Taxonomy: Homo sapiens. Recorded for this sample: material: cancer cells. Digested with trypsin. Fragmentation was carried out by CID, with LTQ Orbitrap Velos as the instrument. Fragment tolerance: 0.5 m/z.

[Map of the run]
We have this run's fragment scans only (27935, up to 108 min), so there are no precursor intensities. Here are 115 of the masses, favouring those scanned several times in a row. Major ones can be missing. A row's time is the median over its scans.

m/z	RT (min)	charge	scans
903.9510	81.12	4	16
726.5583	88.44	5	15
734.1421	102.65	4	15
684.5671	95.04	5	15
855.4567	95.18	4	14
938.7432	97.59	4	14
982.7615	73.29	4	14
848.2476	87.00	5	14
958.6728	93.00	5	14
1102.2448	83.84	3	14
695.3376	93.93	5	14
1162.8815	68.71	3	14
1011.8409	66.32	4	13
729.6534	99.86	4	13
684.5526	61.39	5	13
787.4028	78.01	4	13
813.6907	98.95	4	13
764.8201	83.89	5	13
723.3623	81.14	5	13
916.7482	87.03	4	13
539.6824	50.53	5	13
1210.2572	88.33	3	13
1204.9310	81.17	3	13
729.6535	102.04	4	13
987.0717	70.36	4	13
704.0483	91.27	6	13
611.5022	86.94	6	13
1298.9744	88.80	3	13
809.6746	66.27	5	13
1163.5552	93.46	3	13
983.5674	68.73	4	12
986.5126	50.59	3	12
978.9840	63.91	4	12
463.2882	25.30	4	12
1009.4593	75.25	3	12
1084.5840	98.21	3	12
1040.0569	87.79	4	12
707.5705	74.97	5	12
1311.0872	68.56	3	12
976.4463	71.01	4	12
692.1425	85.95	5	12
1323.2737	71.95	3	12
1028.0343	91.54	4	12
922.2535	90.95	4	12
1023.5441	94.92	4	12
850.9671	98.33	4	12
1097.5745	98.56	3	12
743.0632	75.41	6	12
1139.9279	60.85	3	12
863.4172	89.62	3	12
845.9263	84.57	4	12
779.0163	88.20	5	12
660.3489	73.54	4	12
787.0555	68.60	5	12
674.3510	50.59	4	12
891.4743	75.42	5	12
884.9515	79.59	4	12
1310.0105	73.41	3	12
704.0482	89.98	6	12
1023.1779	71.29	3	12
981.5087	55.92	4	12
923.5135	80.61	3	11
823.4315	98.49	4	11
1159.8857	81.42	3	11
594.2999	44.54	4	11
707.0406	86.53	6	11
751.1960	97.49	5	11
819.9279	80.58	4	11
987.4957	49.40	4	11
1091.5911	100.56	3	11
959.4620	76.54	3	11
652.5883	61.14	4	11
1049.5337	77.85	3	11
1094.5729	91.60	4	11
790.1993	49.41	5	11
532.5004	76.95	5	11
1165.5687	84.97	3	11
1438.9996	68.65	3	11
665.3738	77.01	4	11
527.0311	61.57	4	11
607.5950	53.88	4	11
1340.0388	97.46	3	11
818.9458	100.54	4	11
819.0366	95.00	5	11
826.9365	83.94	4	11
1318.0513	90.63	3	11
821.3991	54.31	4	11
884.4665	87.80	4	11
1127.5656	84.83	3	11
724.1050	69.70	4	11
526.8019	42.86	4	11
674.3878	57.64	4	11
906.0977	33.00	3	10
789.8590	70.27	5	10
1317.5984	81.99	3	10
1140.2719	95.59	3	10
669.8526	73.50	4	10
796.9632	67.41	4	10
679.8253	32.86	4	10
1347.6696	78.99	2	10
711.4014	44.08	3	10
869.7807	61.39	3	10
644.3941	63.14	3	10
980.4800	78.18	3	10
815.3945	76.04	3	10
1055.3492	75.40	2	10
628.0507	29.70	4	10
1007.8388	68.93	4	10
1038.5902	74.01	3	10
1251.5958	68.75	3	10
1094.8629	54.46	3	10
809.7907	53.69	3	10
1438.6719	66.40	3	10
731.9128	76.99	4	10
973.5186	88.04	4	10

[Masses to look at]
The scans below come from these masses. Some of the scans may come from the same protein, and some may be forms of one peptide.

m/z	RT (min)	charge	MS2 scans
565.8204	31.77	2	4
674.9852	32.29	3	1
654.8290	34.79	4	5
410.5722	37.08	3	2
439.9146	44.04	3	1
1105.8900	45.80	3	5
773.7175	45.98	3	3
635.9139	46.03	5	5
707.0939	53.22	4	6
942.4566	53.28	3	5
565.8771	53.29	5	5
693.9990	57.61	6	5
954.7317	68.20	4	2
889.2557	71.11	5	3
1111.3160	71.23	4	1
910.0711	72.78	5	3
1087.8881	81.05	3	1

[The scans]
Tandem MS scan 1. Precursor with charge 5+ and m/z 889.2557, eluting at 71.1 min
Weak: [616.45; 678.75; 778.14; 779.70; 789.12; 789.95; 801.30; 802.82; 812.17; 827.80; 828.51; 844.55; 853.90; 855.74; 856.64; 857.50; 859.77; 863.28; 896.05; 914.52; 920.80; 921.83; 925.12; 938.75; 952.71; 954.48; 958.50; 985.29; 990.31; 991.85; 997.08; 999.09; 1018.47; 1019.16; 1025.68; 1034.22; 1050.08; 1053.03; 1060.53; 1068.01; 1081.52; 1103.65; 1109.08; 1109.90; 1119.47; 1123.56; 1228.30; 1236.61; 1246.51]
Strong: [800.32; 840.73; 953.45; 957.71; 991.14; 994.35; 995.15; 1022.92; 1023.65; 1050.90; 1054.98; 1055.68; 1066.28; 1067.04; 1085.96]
Interpretation: NLQLFMENKQPEDDLFDRLNTGILNKHLQDLMEGLTAK (high)
Marked peaks:
| m/z | ion |
|---|---|
| 1066.28 | y28(3+) |
| 991.14 | y26(3+) |
| 990.31 | b8 |
| 991.85 | y18(2+) |
| 827.80 | y22(3+) |
| 1246.51 | b10 |
| 616.45 | b5 |
| 844.55 | y8-18 |

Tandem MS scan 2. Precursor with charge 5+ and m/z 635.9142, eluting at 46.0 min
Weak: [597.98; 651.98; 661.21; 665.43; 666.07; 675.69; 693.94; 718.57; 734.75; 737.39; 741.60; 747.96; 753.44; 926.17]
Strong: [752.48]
Interpretation: GIAYIEFKTEADAEKTFEEKQGTEIDGR (low)
Marked peaks:
| m/z | ion |
|---|---|
| 752.48 | y20(3+) |

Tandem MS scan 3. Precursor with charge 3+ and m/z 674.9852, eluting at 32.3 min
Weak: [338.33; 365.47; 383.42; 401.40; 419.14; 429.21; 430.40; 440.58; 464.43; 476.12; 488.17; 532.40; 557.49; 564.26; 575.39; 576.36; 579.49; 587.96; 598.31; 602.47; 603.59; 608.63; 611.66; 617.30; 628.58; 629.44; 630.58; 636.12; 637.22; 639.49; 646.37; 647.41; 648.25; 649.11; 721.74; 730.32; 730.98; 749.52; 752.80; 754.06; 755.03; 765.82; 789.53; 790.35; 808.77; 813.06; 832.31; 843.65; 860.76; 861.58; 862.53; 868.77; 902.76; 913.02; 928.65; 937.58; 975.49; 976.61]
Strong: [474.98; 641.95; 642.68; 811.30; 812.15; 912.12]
Interpretation: SISLYYTGEKGQN(+0.98)QDYR (low) or SISLYYTGEKGQ(+0.98)NQDYR (very low) or SISLYYTGEKGQNQ(+0.98)DYR (very low)
These differ only in where the modification sits.
Marked peaks (first sequence):
| m/z | ion |
|---|---|
| 912.12 | y15(2+) |
| 812.15 | y13(2+) |
| 730.32 | y12(2+) |
| 646.37 | y16(3+) |
| 868.77 | y14(2+) |
| 598.31 | y10(2+) |

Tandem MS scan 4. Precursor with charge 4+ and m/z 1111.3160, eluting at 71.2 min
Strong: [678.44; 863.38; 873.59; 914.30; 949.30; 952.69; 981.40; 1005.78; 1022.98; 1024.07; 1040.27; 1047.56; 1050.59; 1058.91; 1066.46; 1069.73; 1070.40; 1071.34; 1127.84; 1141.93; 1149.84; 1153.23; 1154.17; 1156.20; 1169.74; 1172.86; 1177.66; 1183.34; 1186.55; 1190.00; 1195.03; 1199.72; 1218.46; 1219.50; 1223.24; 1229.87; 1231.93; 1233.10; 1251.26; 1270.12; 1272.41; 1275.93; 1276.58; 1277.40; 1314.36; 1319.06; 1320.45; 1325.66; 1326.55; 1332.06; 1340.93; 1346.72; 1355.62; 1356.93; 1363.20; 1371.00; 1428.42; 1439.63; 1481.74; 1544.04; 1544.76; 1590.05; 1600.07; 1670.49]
Interpretation: NLQLFMENKQPEDDLFDRLNTGILNKHLQDLMEGLTAK (high)
Marked peaks:
| m/z | ion |
|---|---|
| 1066.46 | y28(3+) |
| 1156.20 | b29(3+) |
| 1355.62 | y12 |
| 914.30 | y24(3+) |
| 1218.46 | y11 |
| 1325.66 | y34(3+) or b11-18 |
| 1428.42 | y25(2+) |
| 1314.36 | y23(2+) |
| 1544.76 | b26(2+) |
| 1363.20 | y35(3+) |
| 1183.34 | y21(2+) |
| 952.69 | y25(3+) |
| 1275.93 | b32(3+) |
| 949.30 | b24(3+) |
| 1590.05 | y28-18(2+) |
| 1371.00 | y24(2+) |
| 1276.58 | y33(3+) |

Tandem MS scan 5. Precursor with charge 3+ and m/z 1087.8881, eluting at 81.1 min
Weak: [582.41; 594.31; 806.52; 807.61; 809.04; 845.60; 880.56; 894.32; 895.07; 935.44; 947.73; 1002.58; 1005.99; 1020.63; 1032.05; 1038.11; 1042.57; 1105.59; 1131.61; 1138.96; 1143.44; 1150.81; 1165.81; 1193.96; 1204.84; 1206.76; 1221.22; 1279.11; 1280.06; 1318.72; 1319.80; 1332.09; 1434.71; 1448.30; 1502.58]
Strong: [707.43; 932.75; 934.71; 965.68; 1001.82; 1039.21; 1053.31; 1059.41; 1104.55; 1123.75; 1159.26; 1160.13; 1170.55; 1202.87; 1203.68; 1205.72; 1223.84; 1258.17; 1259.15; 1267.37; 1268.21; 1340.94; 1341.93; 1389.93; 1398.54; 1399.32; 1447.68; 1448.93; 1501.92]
Interpretation: FGYVDFESAEDLEKALELTGLKVFGNEIK (very high)
Marked peaks:
| m/z | ion |
|---|---|
| 1398.54 | y25(2+) |
| 1202.87 | y22(2+) |
| 1267.37 | y23(2+) |
| 1340.94 | y24(2+) |
| 1159.26 | y21(2+) |
| 1001.82 | y18(2+) or b27(3+) |
| 1123.75 | y20(2+) |
| 1059.41 | y19(2+) |
| 1501.92 | b27(2+) |
| 932.75 | y25(3+) |
| 707.43 | y6 |
| 965.68 | y26(3+) |
| 1104.55 | y10 |
| 1205.72 | y11 |
| 1447.68 | y13 or y26(2+) |
| 934.71 | y8 |
| 1206.76 | y11+i |
| 806.52 | y7 |
| 1318.72 | y12 |
| 1502.58 | b13 |
| 894.32 | y24(3+) |
| 1105.59 | y10+i |
| 1319.80 | y12+i |
| 880.56 | y16(2+) |
| 582.41 | b5 |

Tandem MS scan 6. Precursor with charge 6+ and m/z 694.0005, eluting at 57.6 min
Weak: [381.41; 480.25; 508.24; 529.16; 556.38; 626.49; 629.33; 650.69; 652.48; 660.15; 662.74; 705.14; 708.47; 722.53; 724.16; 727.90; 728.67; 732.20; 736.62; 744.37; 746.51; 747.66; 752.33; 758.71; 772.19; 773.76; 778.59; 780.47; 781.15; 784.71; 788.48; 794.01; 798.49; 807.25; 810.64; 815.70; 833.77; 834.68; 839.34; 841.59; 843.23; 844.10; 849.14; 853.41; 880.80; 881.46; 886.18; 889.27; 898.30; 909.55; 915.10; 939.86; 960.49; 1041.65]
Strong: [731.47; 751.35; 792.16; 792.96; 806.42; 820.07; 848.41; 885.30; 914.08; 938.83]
Interpretation: GFGFVDFNSEEDAKAAKEAMEDGEIDGNKVTLDWAKPK (high)
Marked peaks:
| m/z | ion |
|---|---|
| 843.23 | b16(2+) or y23-18(3+) |
| 736.62 | y13(2+) |
| 744.37 | y6 |
| 708.47 | b13(2+) |
| 508.24 | b5 |
| 629.33 | y5 |

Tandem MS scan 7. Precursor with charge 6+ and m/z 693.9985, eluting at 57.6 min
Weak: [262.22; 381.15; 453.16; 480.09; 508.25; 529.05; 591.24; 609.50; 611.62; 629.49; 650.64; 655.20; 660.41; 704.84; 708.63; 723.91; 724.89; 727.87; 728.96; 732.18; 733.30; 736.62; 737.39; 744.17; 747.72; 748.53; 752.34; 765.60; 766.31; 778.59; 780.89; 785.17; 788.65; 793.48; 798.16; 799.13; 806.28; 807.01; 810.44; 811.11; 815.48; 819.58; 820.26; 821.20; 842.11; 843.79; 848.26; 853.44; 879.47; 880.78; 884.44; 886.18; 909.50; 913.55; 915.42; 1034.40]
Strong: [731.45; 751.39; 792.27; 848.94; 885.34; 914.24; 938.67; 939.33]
The same precursor as scan 6 and at about the same time. The peaks in common include scan 6's b5, y5 and y13(2+).
Interpretation: GFGFVDFNSEEDAKAAKEAMEDGEIDGNKVTLDWAKPK (high)
Marked peaks:
| m/z | ion |
|---|---|
| 939.33 | y26(3+) |
| 736.62 | y13(2+) |
| 629.49 | y5 |
| 884.44 | b8 |
| 262.22 | b3 |
| 508.25 | b5 |

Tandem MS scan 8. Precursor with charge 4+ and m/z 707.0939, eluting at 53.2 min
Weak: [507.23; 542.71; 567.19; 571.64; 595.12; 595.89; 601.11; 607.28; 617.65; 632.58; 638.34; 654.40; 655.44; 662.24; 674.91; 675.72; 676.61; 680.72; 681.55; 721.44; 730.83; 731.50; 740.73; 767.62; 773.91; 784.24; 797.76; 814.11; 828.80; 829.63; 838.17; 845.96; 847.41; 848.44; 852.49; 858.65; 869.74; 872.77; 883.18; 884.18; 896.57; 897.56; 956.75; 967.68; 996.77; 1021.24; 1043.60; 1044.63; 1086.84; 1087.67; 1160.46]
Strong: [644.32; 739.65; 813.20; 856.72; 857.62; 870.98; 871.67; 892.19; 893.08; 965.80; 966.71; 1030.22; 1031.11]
Interpretation: SKGYAFIEFASFEDAKEALNSCNKR (high)
Marked peaks:
| m/z | ion |
|---|---|
| 856.72 | y15(2+) |
| 870.98 | y23(3+) |
| 892.19 | y16(2+) |
| 813.20 | y14(2+) |
| 965.80 | y17(2+) |
| 739.65 | y13(2+) or b13(2+) |
| 1030.22 | y18(2+) |
| 644.32 | y17(3+) |
| 654.40 | b6 |
| 773.91 | y20(3+) |
| 571.64 | y15(3+) |
| 1086.84 | y19(2+) |
| 674.91 | y12(2+) or b12(2+) |
| 767.62 | b7 |
| 896.57 | b8 or b16(2+) |
| 617.65 | y11(2+) |
| 721.44 | y6 |
| 607.28 | y5 |
| 1043.60 | b9 |
| 1160.46 | y20(2+) |
| 655.44 | b6+i |
| 507.23 | b5 |
| 996.77 | b18(2+) |
| 1044.63 | b9+i |

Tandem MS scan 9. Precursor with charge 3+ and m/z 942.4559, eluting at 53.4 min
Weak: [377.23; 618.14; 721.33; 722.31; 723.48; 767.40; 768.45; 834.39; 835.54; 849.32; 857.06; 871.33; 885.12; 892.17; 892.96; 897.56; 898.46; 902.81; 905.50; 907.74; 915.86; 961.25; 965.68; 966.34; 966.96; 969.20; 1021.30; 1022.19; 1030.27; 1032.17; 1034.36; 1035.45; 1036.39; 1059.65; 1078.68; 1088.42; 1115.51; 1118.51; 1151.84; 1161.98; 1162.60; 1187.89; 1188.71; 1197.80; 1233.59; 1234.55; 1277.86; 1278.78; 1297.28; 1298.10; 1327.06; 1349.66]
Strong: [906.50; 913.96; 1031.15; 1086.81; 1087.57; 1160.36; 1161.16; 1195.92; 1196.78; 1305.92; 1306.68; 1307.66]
Same neutral mass as scan 8, in a different charge state and at about the same time. The peaks in common include scan 8's b7, y6, y16(2+), y17(2+), y18(2+), y19(2+) and y20(2+).
Interpretation: SKGYAFIEFASFEDAKEALNSCNKR (high)
Marked peaks:
| m/z | ion |
|---|---|
| 1305.92 | y23(2+) |
| 1160.36 | y20(2+) |
| 1086.81 | y19(2+) |
| 1195.92 | y21(2+) or b22-18(2+) |
| 1030.27 | y18(2+) |
| 905.50 | y8 |
| 965.68 | y17(2+) |
| 892.17 | y16(2+) |
| 721.33 | y6 |
| 834.39 | y7 |
| 1233.59 | y11 |
| 1234.55 | y11+i |
| 1034.36 | y9 |
| 767.40 | b7 |
| 1162.60 | y10 |
| 961.25 | b17(2+) |

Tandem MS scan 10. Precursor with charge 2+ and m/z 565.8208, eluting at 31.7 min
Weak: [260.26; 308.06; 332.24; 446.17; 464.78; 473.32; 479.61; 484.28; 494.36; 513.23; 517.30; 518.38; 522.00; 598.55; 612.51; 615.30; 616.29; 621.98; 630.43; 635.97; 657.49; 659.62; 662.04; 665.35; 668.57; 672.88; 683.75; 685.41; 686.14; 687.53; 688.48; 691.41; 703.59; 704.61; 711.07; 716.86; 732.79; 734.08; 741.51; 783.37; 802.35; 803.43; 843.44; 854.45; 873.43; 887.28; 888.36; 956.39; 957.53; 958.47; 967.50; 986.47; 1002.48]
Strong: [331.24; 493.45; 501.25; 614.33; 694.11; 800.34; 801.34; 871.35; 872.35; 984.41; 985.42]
Interpretation: RMNVLADALK (very high)
Marked peaks:
| m/z | ion |
|---|---|
| 800.34 | b7 |
| 984.41 | b9 |
| 871.35 | b8 |
| 801.34 | b7+i |
| 331.24 | y3 |
| 872.35 | b8+i |
| 985.42 | b9+i |
| 614.33 | b5 |
| 501.25 | b4 |
| 783.37 | b7-17 |
| 685.41 | b6 |
| 615.30 | b5+i |
| 446.17 | y4 |
| 517.30 | y5 |
| 967.50 | b9-17 |
| 484.28 | b4-17 |
| 473.32 | a4 |
| 854.45 | b8-17 |
| 630.43 | y6 |

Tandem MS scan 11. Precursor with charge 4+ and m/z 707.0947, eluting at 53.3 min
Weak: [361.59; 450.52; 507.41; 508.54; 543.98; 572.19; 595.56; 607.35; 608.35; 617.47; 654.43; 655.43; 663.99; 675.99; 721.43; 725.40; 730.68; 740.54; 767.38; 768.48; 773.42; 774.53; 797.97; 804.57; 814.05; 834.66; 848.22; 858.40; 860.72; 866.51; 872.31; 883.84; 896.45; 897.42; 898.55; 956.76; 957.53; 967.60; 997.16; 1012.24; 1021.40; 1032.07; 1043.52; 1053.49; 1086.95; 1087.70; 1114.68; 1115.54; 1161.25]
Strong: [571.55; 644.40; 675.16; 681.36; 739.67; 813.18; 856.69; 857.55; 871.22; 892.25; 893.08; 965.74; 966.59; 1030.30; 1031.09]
Same precursor as scan 8 and at about the same time. The peaks in common include that scan's y15(2+), y15(3+), y16(2+), y17(2+), y17(3+), y18(2+), y19(2+) and y23(3+).
Interpretation: SKGYAFIEFASFEDAKEALNSCNKR (high)
Marked peaks:
| m/z | ion |
|---|---|
| 871.22 | y23(3+) |
| 856.69 | y15(2+) |
| 892.25 | y16(2+) |
| 813.18 | y14(2+) |
| 965.74 | y17(2+) |
| 1030.30 | y18(2+) |
| 739.67 | y13(2+) or b13(2+) |
| 644.40 | y17(3+) |
| 675.16 | y12(2+) or b12(2+) |
| 571.55 | y15(3+) |
| 896.45 | b8 or b16(2+) |
| 654.43 | b6 |
| 1086.95 | y19(2+) |
| 721.43 | y6 |
| 956.76 | y17-18(2+) |
| 767.38 | b7 |
| 617.47 | y11(2+) |
| 730.68 | b13-18(2+) or y13-18(2+) |
| 1043.52 | b9 |
| 655.43 | b6+i |
| 507.41 | b5 |
| 1114.68 | b10 |
| 607.35 | y5 |
| 768.48 | b7+i |
| 834.66 | y7 |

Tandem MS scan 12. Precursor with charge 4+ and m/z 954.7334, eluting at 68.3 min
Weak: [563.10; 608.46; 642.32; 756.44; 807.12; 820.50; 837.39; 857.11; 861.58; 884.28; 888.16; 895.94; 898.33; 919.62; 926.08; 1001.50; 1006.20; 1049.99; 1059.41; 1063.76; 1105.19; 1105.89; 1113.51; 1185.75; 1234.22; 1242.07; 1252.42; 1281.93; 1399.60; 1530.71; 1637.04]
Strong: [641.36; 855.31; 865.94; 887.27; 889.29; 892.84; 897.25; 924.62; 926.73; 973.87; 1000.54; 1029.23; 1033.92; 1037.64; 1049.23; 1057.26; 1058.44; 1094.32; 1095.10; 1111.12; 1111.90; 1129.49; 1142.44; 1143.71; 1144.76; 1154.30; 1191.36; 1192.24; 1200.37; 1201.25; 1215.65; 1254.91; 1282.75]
Interpretation: DLEKWQNNLLPSRQFGFIVLTTSAGIMDHEEAR (very high)
Marked peaks:
| m/z | ion |
|---|---|
| 1057.26 | y9 |
| 1094.32 | b18(2+) |
| 1111.12 | y29(3+) |
| 1143.71 | b19(2+) |
| 1215.65 | y11 |
| 887.27 | y7 |
| 1191.36 | b31(3+) or b20-18(2+) |
| 1037.64 | b17(2+) |
| 1049.23 | y28(3+) |
| 1058.44 | y9+i |
| 641.36 | y5 |
| 973.87 | y18(2+) |
| 1000.54 | y8 |
| 892.84 | y24(3+) |
| 1200.37 | b20(2+) |
| 608.46 | y11(2+) |
| 888.16 | y7+i |
| 1001.50 | y8+i |
| 1530.71 | y14 |
| 642.32 | y5+i |
| 756.44 | y6 |
| 1105.19 | b29(3+) or y29-18(3+) |
| 1399.60 | y13-18 or b25-18(2+) |
| 1281.93 | y23(2+) |

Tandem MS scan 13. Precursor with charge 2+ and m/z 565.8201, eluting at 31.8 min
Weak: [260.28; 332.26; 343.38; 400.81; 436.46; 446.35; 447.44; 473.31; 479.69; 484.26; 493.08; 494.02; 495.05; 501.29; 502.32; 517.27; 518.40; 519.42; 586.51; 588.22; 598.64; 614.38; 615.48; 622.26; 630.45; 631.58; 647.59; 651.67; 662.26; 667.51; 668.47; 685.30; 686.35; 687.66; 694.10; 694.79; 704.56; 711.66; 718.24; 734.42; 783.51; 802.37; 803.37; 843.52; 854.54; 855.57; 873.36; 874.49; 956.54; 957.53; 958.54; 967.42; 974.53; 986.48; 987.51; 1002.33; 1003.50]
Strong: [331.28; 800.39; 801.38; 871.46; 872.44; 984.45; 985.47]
The same precursor as scan 10 and at about the same time. Recurring here: that scan's b6, b7, b8, b9, y3, y4, y5 and y6.
Interpretation: RMNVLADALK (very high)
Marked peaks:
| m/z | ion |
|---|---|
| 800.39 | b7 |
| 984.45 | b9 |
| 871.46 | b8 |
| 801.38 | b7+i |
| 985.47 | b9+i |
| 331.28 | y3 |
| 872.44 | b8+i |
| 614.38 | b5 |
| 501.29 | b4 |
| 685.30 | b6 |
| 956.54 | y9-18 or a9 |
| 446.35 | y4 |
| 615.48 | b5+i |
| 686.35 | b6+i |
| 517.27 | y5 |
| 502.32 | b4+i |
| 974.53 | y9 |
| 473.31 | a4 |
| 630.45 | y6 |
| 518.40 | y5+i |
| 484.26 | b4-17 |
| 447.44 | y4+i |
| 668.47 | b6-17 |

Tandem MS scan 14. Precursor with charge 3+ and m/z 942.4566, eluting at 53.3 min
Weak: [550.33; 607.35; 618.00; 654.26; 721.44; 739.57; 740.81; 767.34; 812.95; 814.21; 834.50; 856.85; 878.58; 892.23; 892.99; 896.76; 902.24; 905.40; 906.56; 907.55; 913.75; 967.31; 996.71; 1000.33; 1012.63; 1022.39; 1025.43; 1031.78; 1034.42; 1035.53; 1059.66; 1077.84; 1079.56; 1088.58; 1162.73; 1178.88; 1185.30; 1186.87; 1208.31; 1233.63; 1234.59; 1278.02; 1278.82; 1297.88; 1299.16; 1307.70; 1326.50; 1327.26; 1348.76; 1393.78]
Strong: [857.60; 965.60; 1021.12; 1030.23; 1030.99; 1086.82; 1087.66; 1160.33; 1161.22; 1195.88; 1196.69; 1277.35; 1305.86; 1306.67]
The same neutral mass as scan 8, in a different charge state and at about the same time. Shared peaks include scan 8's y6, y14(2+), y15(2+), y16(2+), y17(2+), y18(2+), y19(2+) and y20(2+).
Interpretation: SKGYAFIEFASFEDAKEALNSCNKR (high)
Marked peaks:
| m/z | ion |
|---|---|
| 1305.86 | y23(2+) |
| 1160.33 | y20(2+) |
| 1195.88 | y21(2+) |
| 1086.82 | y19(2+) |
| 1030.23 | y18(2+) |
| 965.60 | y17(2+) |
| 1277.35 | y22(2+) |
| 721.44 | y6 |
| 856.85 | y15(2+) |
| 892.23 | y16(2+) |
| 1162.73 | y10 |
| 996.71 | b18(2+) |
| 896.76 | b16(2+) |
| 1034.42 | y9 |
| 739.57 | y13(2+) or b13(2+) |
| 607.35 | y5 |
| 1035.53 | y9+i |
| 767.34 | b7 |
| 905.40 | y8 |
| 654.26 | b6 |
| 834.50 | y7 |
| 878.58 | b8-18 |
| 913.75 | y24(3+) |
| 812.95 | y14(2+) |
| 1326.50 | b24(2+) |
| 1233.63 | y11 |
| 1186.87 | y21-18(2+) |

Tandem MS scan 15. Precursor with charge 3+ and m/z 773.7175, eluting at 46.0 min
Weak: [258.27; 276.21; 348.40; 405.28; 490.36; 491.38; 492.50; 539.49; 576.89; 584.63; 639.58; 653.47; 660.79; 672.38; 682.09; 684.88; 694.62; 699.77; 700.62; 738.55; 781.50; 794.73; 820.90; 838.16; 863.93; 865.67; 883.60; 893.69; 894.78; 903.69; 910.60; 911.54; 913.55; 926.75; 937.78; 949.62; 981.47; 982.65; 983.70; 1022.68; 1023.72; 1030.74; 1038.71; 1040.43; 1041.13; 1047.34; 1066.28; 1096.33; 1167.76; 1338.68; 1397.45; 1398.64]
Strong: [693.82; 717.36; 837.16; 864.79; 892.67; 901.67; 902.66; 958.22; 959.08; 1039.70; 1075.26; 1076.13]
Interpretation: GIAYIEFKTEADAEKTFEEK (very high)
Marked peaks:
| m/z | ion |
|---|---|
| 717.36 | y18(3+) |
| 1075.26 | y18(2+) |
| 901.67 | y15(2+) |
| 958.22 | y16(2+) or b17(2+) |
| 693.82 | y17(3+) |
| 1039.70 | y17(2+) |
| 837.16 | y14(2+) |
| 892.67 | y15-18(2+) or y7-18 |
| 1022.68 | b18(2+) |
| 491.38 | y8(2+) |
| 653.47 | y5 |
| 699.77 | y12(2+) |
| 981.47 | y8 |
| 910.60 | y7 |
| 405.28 | y3 or b4 |
| 584.63 | y10(2+) |
| 276.21 | y2 |
| 794.73 | b7 |
| 1167.76 | y10 |
| 1338.68 | b12 |
| 1066.28 | y18-18(2+) |
| 911.54 | y7+i |
| 1030.74 | y17-18(2+) |
| 781.50 | y6 |
| 576.89 | b10(2+) |
| 258.27 | y2-18 |

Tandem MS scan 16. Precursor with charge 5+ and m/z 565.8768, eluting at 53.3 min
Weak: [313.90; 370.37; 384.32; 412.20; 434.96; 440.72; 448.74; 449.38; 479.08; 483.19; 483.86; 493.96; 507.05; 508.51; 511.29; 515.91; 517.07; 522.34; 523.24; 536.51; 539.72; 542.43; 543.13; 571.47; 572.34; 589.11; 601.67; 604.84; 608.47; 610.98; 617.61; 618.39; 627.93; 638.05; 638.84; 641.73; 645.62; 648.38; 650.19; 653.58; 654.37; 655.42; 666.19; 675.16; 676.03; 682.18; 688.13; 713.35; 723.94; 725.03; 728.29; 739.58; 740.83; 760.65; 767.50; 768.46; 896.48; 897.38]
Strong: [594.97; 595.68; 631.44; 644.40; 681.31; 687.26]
Same neutral mass as scan 8, in a different charge state and at about the same time. The peaks in common include scan 8's b6, b7, y15(3+) and y17(3+).
Interpretation: SKGYAFIEFASFEDAKEALNSCNKR (high)
Marked peaks:
| m/z | ion |
|---|---|
| 644.40 | y17(3+) |
| 687.26 | y18(3+) |
| 594.97 | y16(3+) |
| 654.37 | b6 |
| 725.03 | y19(3+) |
| 571.47 | y15(3+) |
| 655.42 | b6+i |
| 767.50 | b7 |
| 768.46 | b7+i |

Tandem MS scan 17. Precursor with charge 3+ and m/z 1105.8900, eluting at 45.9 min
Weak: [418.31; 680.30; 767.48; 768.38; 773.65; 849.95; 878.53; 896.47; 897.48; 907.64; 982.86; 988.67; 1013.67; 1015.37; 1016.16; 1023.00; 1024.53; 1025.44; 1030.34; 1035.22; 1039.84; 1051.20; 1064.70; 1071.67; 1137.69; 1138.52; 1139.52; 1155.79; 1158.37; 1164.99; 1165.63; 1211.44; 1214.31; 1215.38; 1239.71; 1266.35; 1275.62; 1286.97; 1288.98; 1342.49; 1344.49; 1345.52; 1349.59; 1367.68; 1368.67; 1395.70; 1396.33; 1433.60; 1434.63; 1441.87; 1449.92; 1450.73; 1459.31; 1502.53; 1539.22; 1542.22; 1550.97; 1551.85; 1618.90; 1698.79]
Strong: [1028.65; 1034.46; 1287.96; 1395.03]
Interpretation: SQPSKTLFVKGLSEDTTEETLKESFDGSVR (very high)
Marked peaks:
| m/z | ion |
|---|---|
| 1034.46 | y28(3+) |
| 1287.96 | y23(2+) |
| 1395.03 | y25(2+) |
| 896.47 | y8 |
| 418.31 | y4 |
| 1550.97 | y28(2+) |
| 1214.31 | y22(2+) |
| 1024.53 | y9 |
| 1449.92 | b26(2+) or y26-18(2+) |
| 767.48 | y7 |
| 1344.49 | y24(2+) |
| 849.95 | y15(2+) |
| 897.48 | y8+i |
| 1367.68 | y12 |
| 1025.44 | y9+i |
| 768.38 | y7+i |
| 1368.67 | y12+i |
| 1502.53 | y27(2+) |
| 907.64 | y16(2+) |
| 1137.69 | y10 |
| 1698.79 | y15 |
| 1138.52 | y10+i |
| 680.30 | y6 |
| 988.67 | b9 |
| 878.53 | y8-18 |
| 1266.35 | b23-18(2+) |

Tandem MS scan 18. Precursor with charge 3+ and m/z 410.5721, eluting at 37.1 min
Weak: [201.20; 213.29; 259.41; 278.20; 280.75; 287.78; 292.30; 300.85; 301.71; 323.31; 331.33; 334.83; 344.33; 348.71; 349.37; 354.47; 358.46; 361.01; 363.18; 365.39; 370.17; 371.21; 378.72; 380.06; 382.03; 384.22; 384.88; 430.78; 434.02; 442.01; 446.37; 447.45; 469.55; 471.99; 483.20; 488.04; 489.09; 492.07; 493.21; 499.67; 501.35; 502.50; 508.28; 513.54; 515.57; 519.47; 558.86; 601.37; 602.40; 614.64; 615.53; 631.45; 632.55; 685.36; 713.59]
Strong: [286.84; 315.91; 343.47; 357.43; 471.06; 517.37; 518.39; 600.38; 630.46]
Relative to scan 10, the neutral mass is about 99.07 Da heavier. Recurring here: scan 10's y3, y4, y5 and y6. Shifted by that mass: scan 10's b4 to 600.38 (b5 here).
Interpretation: VRMNVLADALK (very high)
Marked peaks:
| m/z | ion |
|---|---|
| 517.37 | y5 |
| 600.38 | b5 |
| 357.43 | b6(2+) |
| 630.46 | y6 |
| 315.91 | y6(2+) |
| 518.39 | y5+i |
| 300.85 | b5(2+) |
| 601.37 | b5+i |
| 446.37 | y4 |
| 501.35 | b4 |
| 631.45 | y6+i |
| 447.45 | y4+i |
| 502.50 | b4+i |
| 259.41 | y5(2+) |
| 365.39 | y7(2+) |
| 331.33 | y3 |

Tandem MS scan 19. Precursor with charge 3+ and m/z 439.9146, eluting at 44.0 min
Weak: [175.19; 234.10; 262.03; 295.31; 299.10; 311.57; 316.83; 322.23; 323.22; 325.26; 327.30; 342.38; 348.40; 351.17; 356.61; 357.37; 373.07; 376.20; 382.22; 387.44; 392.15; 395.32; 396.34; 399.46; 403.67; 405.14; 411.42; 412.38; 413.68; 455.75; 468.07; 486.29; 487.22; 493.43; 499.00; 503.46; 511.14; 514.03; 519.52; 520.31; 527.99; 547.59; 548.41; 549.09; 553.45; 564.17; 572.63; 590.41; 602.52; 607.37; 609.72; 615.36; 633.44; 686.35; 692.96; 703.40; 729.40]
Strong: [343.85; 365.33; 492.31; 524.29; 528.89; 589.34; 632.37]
Interpretation: NFKIEPPGLFR (very high)
Marked peaks:
| m/z | ion |
|---|---|
| 343.85 | y6(2+) |
| 589.34 | y5 |
| 632.37 | b5 |
| 492.31 | y4 |
| 365.33 | b6(2+) |
| 528.89 | y9(2+) |
| 602.52 | y10(2+) |
| 590.41 | y5+i |
| 295.31 | y5(2+) |
| 499.00 | b9(2+) |
| 633.44 | b5+i |
| 322.23 | y2 |
| 413.68 | b7(2+) |
| 686.35 | y6 |
| 234.10 | a2 |
| 493.43 | y4+i |
| 486.29 | b4-17 |
| 729.40 | b6 |
| 262.03 | b2 |
| 175.19 | y1 |

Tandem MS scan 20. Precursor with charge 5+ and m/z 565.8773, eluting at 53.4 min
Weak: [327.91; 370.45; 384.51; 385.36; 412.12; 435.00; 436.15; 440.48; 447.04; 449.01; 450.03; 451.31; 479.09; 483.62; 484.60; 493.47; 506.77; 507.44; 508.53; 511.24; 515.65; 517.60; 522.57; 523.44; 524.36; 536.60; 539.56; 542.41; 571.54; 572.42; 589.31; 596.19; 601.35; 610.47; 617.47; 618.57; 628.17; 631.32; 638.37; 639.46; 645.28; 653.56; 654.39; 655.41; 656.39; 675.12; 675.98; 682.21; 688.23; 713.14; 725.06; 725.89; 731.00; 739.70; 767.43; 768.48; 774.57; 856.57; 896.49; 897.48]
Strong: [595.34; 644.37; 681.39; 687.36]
Same neutral mass as scan 11, at another charge and at about the same time. Recurring here: scan 11's b6, b7, y15(2+), y15(3+) and y17(3+).
Interpretation: SKGYAFIEFASFEDAKEALNSCNKR (high)
Marked peaks:
| m/z | ion |
|---|---|
| 644.37 | y17(3+) |
| 687.36 | y18(3+) |
| 595.34 | y16(3+) |
| 571.54 | y15(3+) |
| 725.06 | y19(3+) |
| 654.39 | b6 |
| 384.51 | b7(2+) |
| 767.43 | b7 |
| 655.41 | b6+i |
| 768.48 | b7+i |
| 856.57 | y15(2+) |

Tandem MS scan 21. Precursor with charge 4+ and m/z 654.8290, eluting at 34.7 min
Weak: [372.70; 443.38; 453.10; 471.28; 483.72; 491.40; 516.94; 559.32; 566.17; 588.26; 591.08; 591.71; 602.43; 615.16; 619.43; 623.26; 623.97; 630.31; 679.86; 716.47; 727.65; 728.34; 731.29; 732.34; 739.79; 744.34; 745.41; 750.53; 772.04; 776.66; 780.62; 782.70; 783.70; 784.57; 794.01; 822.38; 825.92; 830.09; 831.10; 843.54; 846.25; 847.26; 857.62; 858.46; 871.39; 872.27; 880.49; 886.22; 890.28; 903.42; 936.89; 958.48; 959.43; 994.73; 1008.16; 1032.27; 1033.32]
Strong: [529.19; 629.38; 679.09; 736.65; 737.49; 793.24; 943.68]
Relative to scan 6, this peptide measures about 1542.67 Da lighter. The peaks in common include scan 6's y5, y6 and y13(2+).
Interpretation: AAKEAMEDGEIDGNKVTLDWAKPK (very high)
Marked peaks:
| m/z | ion |
|---|---|
| 736.65 | y13(2+) |
| 793.24 | y14(2+) |
| 679.09 | y12(2+) |
| 529.19 | y14(3+) or y9(2+) |
| 629.38 | y5 |
| 943.68 | y17(2+) |
| 1032.27 | b10 |
| 744.34 | y6 |
| 857.62 | y7 or y15(2+) |
| 846.25 | b8 |
| 731.29 | b7 |
| 880.49 | b17(2+) |
| 591.08 | y16(3+) |
| 602.43 | b6 |
| 630.31 | y5+i |
| 994.73 | b19(2+) |
| 1033.32 | b10+i |
| 886.22 | y16(2+) or b9-17 |
| 443.38 | y4 |
| 830.09 | b16(2+) |
| 958.48 | y8 |
| 732.34 | b7+i |
| 847.26 | b8+i |
| 903.42 | b9 |
| 959.43 | y8+i |
| 1008.16 | y18(2+) |
| 745.41 | y6+i |
| 471.28 | b5 |

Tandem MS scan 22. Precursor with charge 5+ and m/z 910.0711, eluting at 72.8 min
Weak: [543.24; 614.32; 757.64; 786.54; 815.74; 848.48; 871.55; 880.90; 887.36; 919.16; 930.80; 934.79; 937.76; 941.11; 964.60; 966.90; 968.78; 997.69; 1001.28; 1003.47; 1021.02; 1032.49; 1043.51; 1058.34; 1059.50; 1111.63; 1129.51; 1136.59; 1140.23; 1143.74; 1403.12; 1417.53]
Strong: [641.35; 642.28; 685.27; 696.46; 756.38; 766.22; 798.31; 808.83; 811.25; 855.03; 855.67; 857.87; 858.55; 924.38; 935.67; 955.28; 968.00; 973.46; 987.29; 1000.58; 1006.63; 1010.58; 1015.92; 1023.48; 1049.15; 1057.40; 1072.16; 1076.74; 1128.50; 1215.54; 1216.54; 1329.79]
Compared with scan 12, this peptide measures about 730.41 Da heavier. Recurring here: that scan's y5, y6, y7, y8, y9, y11 and y28(3+). Shifted by that mass, divided by the ion's charge: that scan's b17(2+) to 1403.12 (b23(2+) here).
Interpretation: FDVQLKDLEKWQNNLLPSRQFGFIVLTTSAGIMDHEEAR (high)
Marked peaks:
| m/z | ion |
|---|---|
| 1006.63 | y27(3+) or b25(3+) |
| 1057.40 | y9 |
| 973.46 | b24(3+) |
| 855.03 | y23(3+) |
| 641.35 | y5 |
| 756.38 | y6 |
| 1215.54 | y11 |
| 766.22 | b12(2+) or y14(2+) |
| 1000.58 | y8 |
| 935.67 | b23(3+) |
| 1128.50 | y10 |
| 1049.15 | y28(3+) |
| 887.36 | y7 |
| 1417.53 | y13 |
| 1129.51 | y10+i |
| 1058.34 | y9+i |
| 1403.12 | b23(2+) |

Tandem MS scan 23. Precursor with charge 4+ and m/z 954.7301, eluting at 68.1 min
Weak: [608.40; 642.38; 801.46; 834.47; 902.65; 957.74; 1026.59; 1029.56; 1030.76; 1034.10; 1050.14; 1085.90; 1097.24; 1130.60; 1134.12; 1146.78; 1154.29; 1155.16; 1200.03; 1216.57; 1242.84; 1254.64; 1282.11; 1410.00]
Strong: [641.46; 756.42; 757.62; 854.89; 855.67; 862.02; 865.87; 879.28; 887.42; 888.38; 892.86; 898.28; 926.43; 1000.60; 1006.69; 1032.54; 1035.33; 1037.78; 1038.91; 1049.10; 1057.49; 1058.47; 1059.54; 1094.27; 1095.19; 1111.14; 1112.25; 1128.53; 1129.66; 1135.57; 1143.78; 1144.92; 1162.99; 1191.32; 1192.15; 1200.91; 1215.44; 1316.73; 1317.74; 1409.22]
The same precursor as scan 12 and at about the same time. Recurring here: that scan's y5, y6, y7, y8, y9, y11(2+), y24(3+) and y28(3+).
Interpretation: DLEKWQNNLLPSRQFGFIVLTTSAGIMDHEEAR (very high)
Marked peaks:
| m/z | ion |
|---|---|
| 1094.27 | b18(2+) |
| 1057.49 | y9 |
| 887.42 | y7 |
| 1037.78 | b17(2+) |
| 1143.78 | b19(2+) |
| 1058.47 | y9+i |
| 1128.53 | y10 |
| 641.46 | y5 |
| 1191.32 | b31(3+) or b20-18(2+) |
| 888.38 | y7+i |
| 756.42 | y6 |
| 854.89 | y23(3+) |
| 1129.66 | y10+i |
| 1000.60 | y8 |
| 1049.10 | y28(3+) |
| 862.02 | b14(2+) |
| 892.86 | y24(3+) |
| 1316.73 | y12 |
| 642.38 | y5+i |
| 1254.64 | b10 |
| 608.40 | y11(2+) |
| 834.47 | b21(3+) |

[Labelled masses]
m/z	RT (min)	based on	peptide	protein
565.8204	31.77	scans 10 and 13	RMNVLADALK	RPS15A
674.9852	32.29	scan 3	SISLYYTGEKGQN(+0.98)QDYR (site uncertain)	NCL
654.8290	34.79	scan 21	AAKEAMEDGEIDGNKVTLDWAKPK	NCL
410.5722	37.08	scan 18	VRMNVLADALK	RPS15A
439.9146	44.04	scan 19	NFKIEPPGLFR	TOP1 (or a close relative)
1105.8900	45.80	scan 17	SQPSKTLFVKGLSEDTTEETLKESFDGSVR	NCL
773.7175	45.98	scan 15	GIAYIEFKTEADAEKTFEEK	NCL
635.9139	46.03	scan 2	GIAYIEFKTEADAEKTFEEKQGTEIDGR (uncertain)	NCL, if the peptide is right
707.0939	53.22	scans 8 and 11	SKGYAFIEFASFEDAKEALNSCNKR	NCL
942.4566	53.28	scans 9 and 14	SKGYAFIEFASFEDAKEALNSCNKR	NCL
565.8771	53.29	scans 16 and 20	SKGYAFIEFASFEDAKEALNSCNKR	NCL
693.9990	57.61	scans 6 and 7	GFGFVDFNSEEDAKAAKEAMEDGEIDGNKVTLDWAKPK	NCL
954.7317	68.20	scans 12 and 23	DLEKWQNNLLPSRQFGFIVLTTSAGIMDHEEAR	RPS15A
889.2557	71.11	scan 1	NLQLFMENKQPEDDLFDRLNTGILNKHLQDLMEGLTAK	TOP1
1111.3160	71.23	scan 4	NLQLFMENKQPEDDLFDRLNTGILNKHLQDLMEGLTAK	TOP1
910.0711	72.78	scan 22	FDVQLKDLEKWQNNLLPSRQFGFIVLTTSAGIMDHEEAR	RPS15A
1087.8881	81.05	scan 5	FGYVDFESAEDLEKALELTGLKVFGNEIK	NCL

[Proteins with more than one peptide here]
- Scans 1, 4 and 19: 2 peptides of DNA topoisomerase 1 (TOP1, P11387). These scans cover residues 352-362 and 550-587 of its 765 residues. 1 of the peptides could also come from a close relative.
- Scans 3, 5, 6, 7, 8, 9, 11, 14, 15, 16, 17, 20 and 21: 7 peptides of Nucleolin (NCL, P19338). These scans cover residues 349-377, 430-449, 458-474, 522-546, 568-597 and 611-648 of its 710 residues. Scan 2 may belong here too.
- Scans 10, 12, 13, 18, 22 and 23: 4 peptides of Small ribosomal subunit protein uS8 (RPS15A, P62244). These scans cover residues 2-12 and 79-117 of its 130 residues.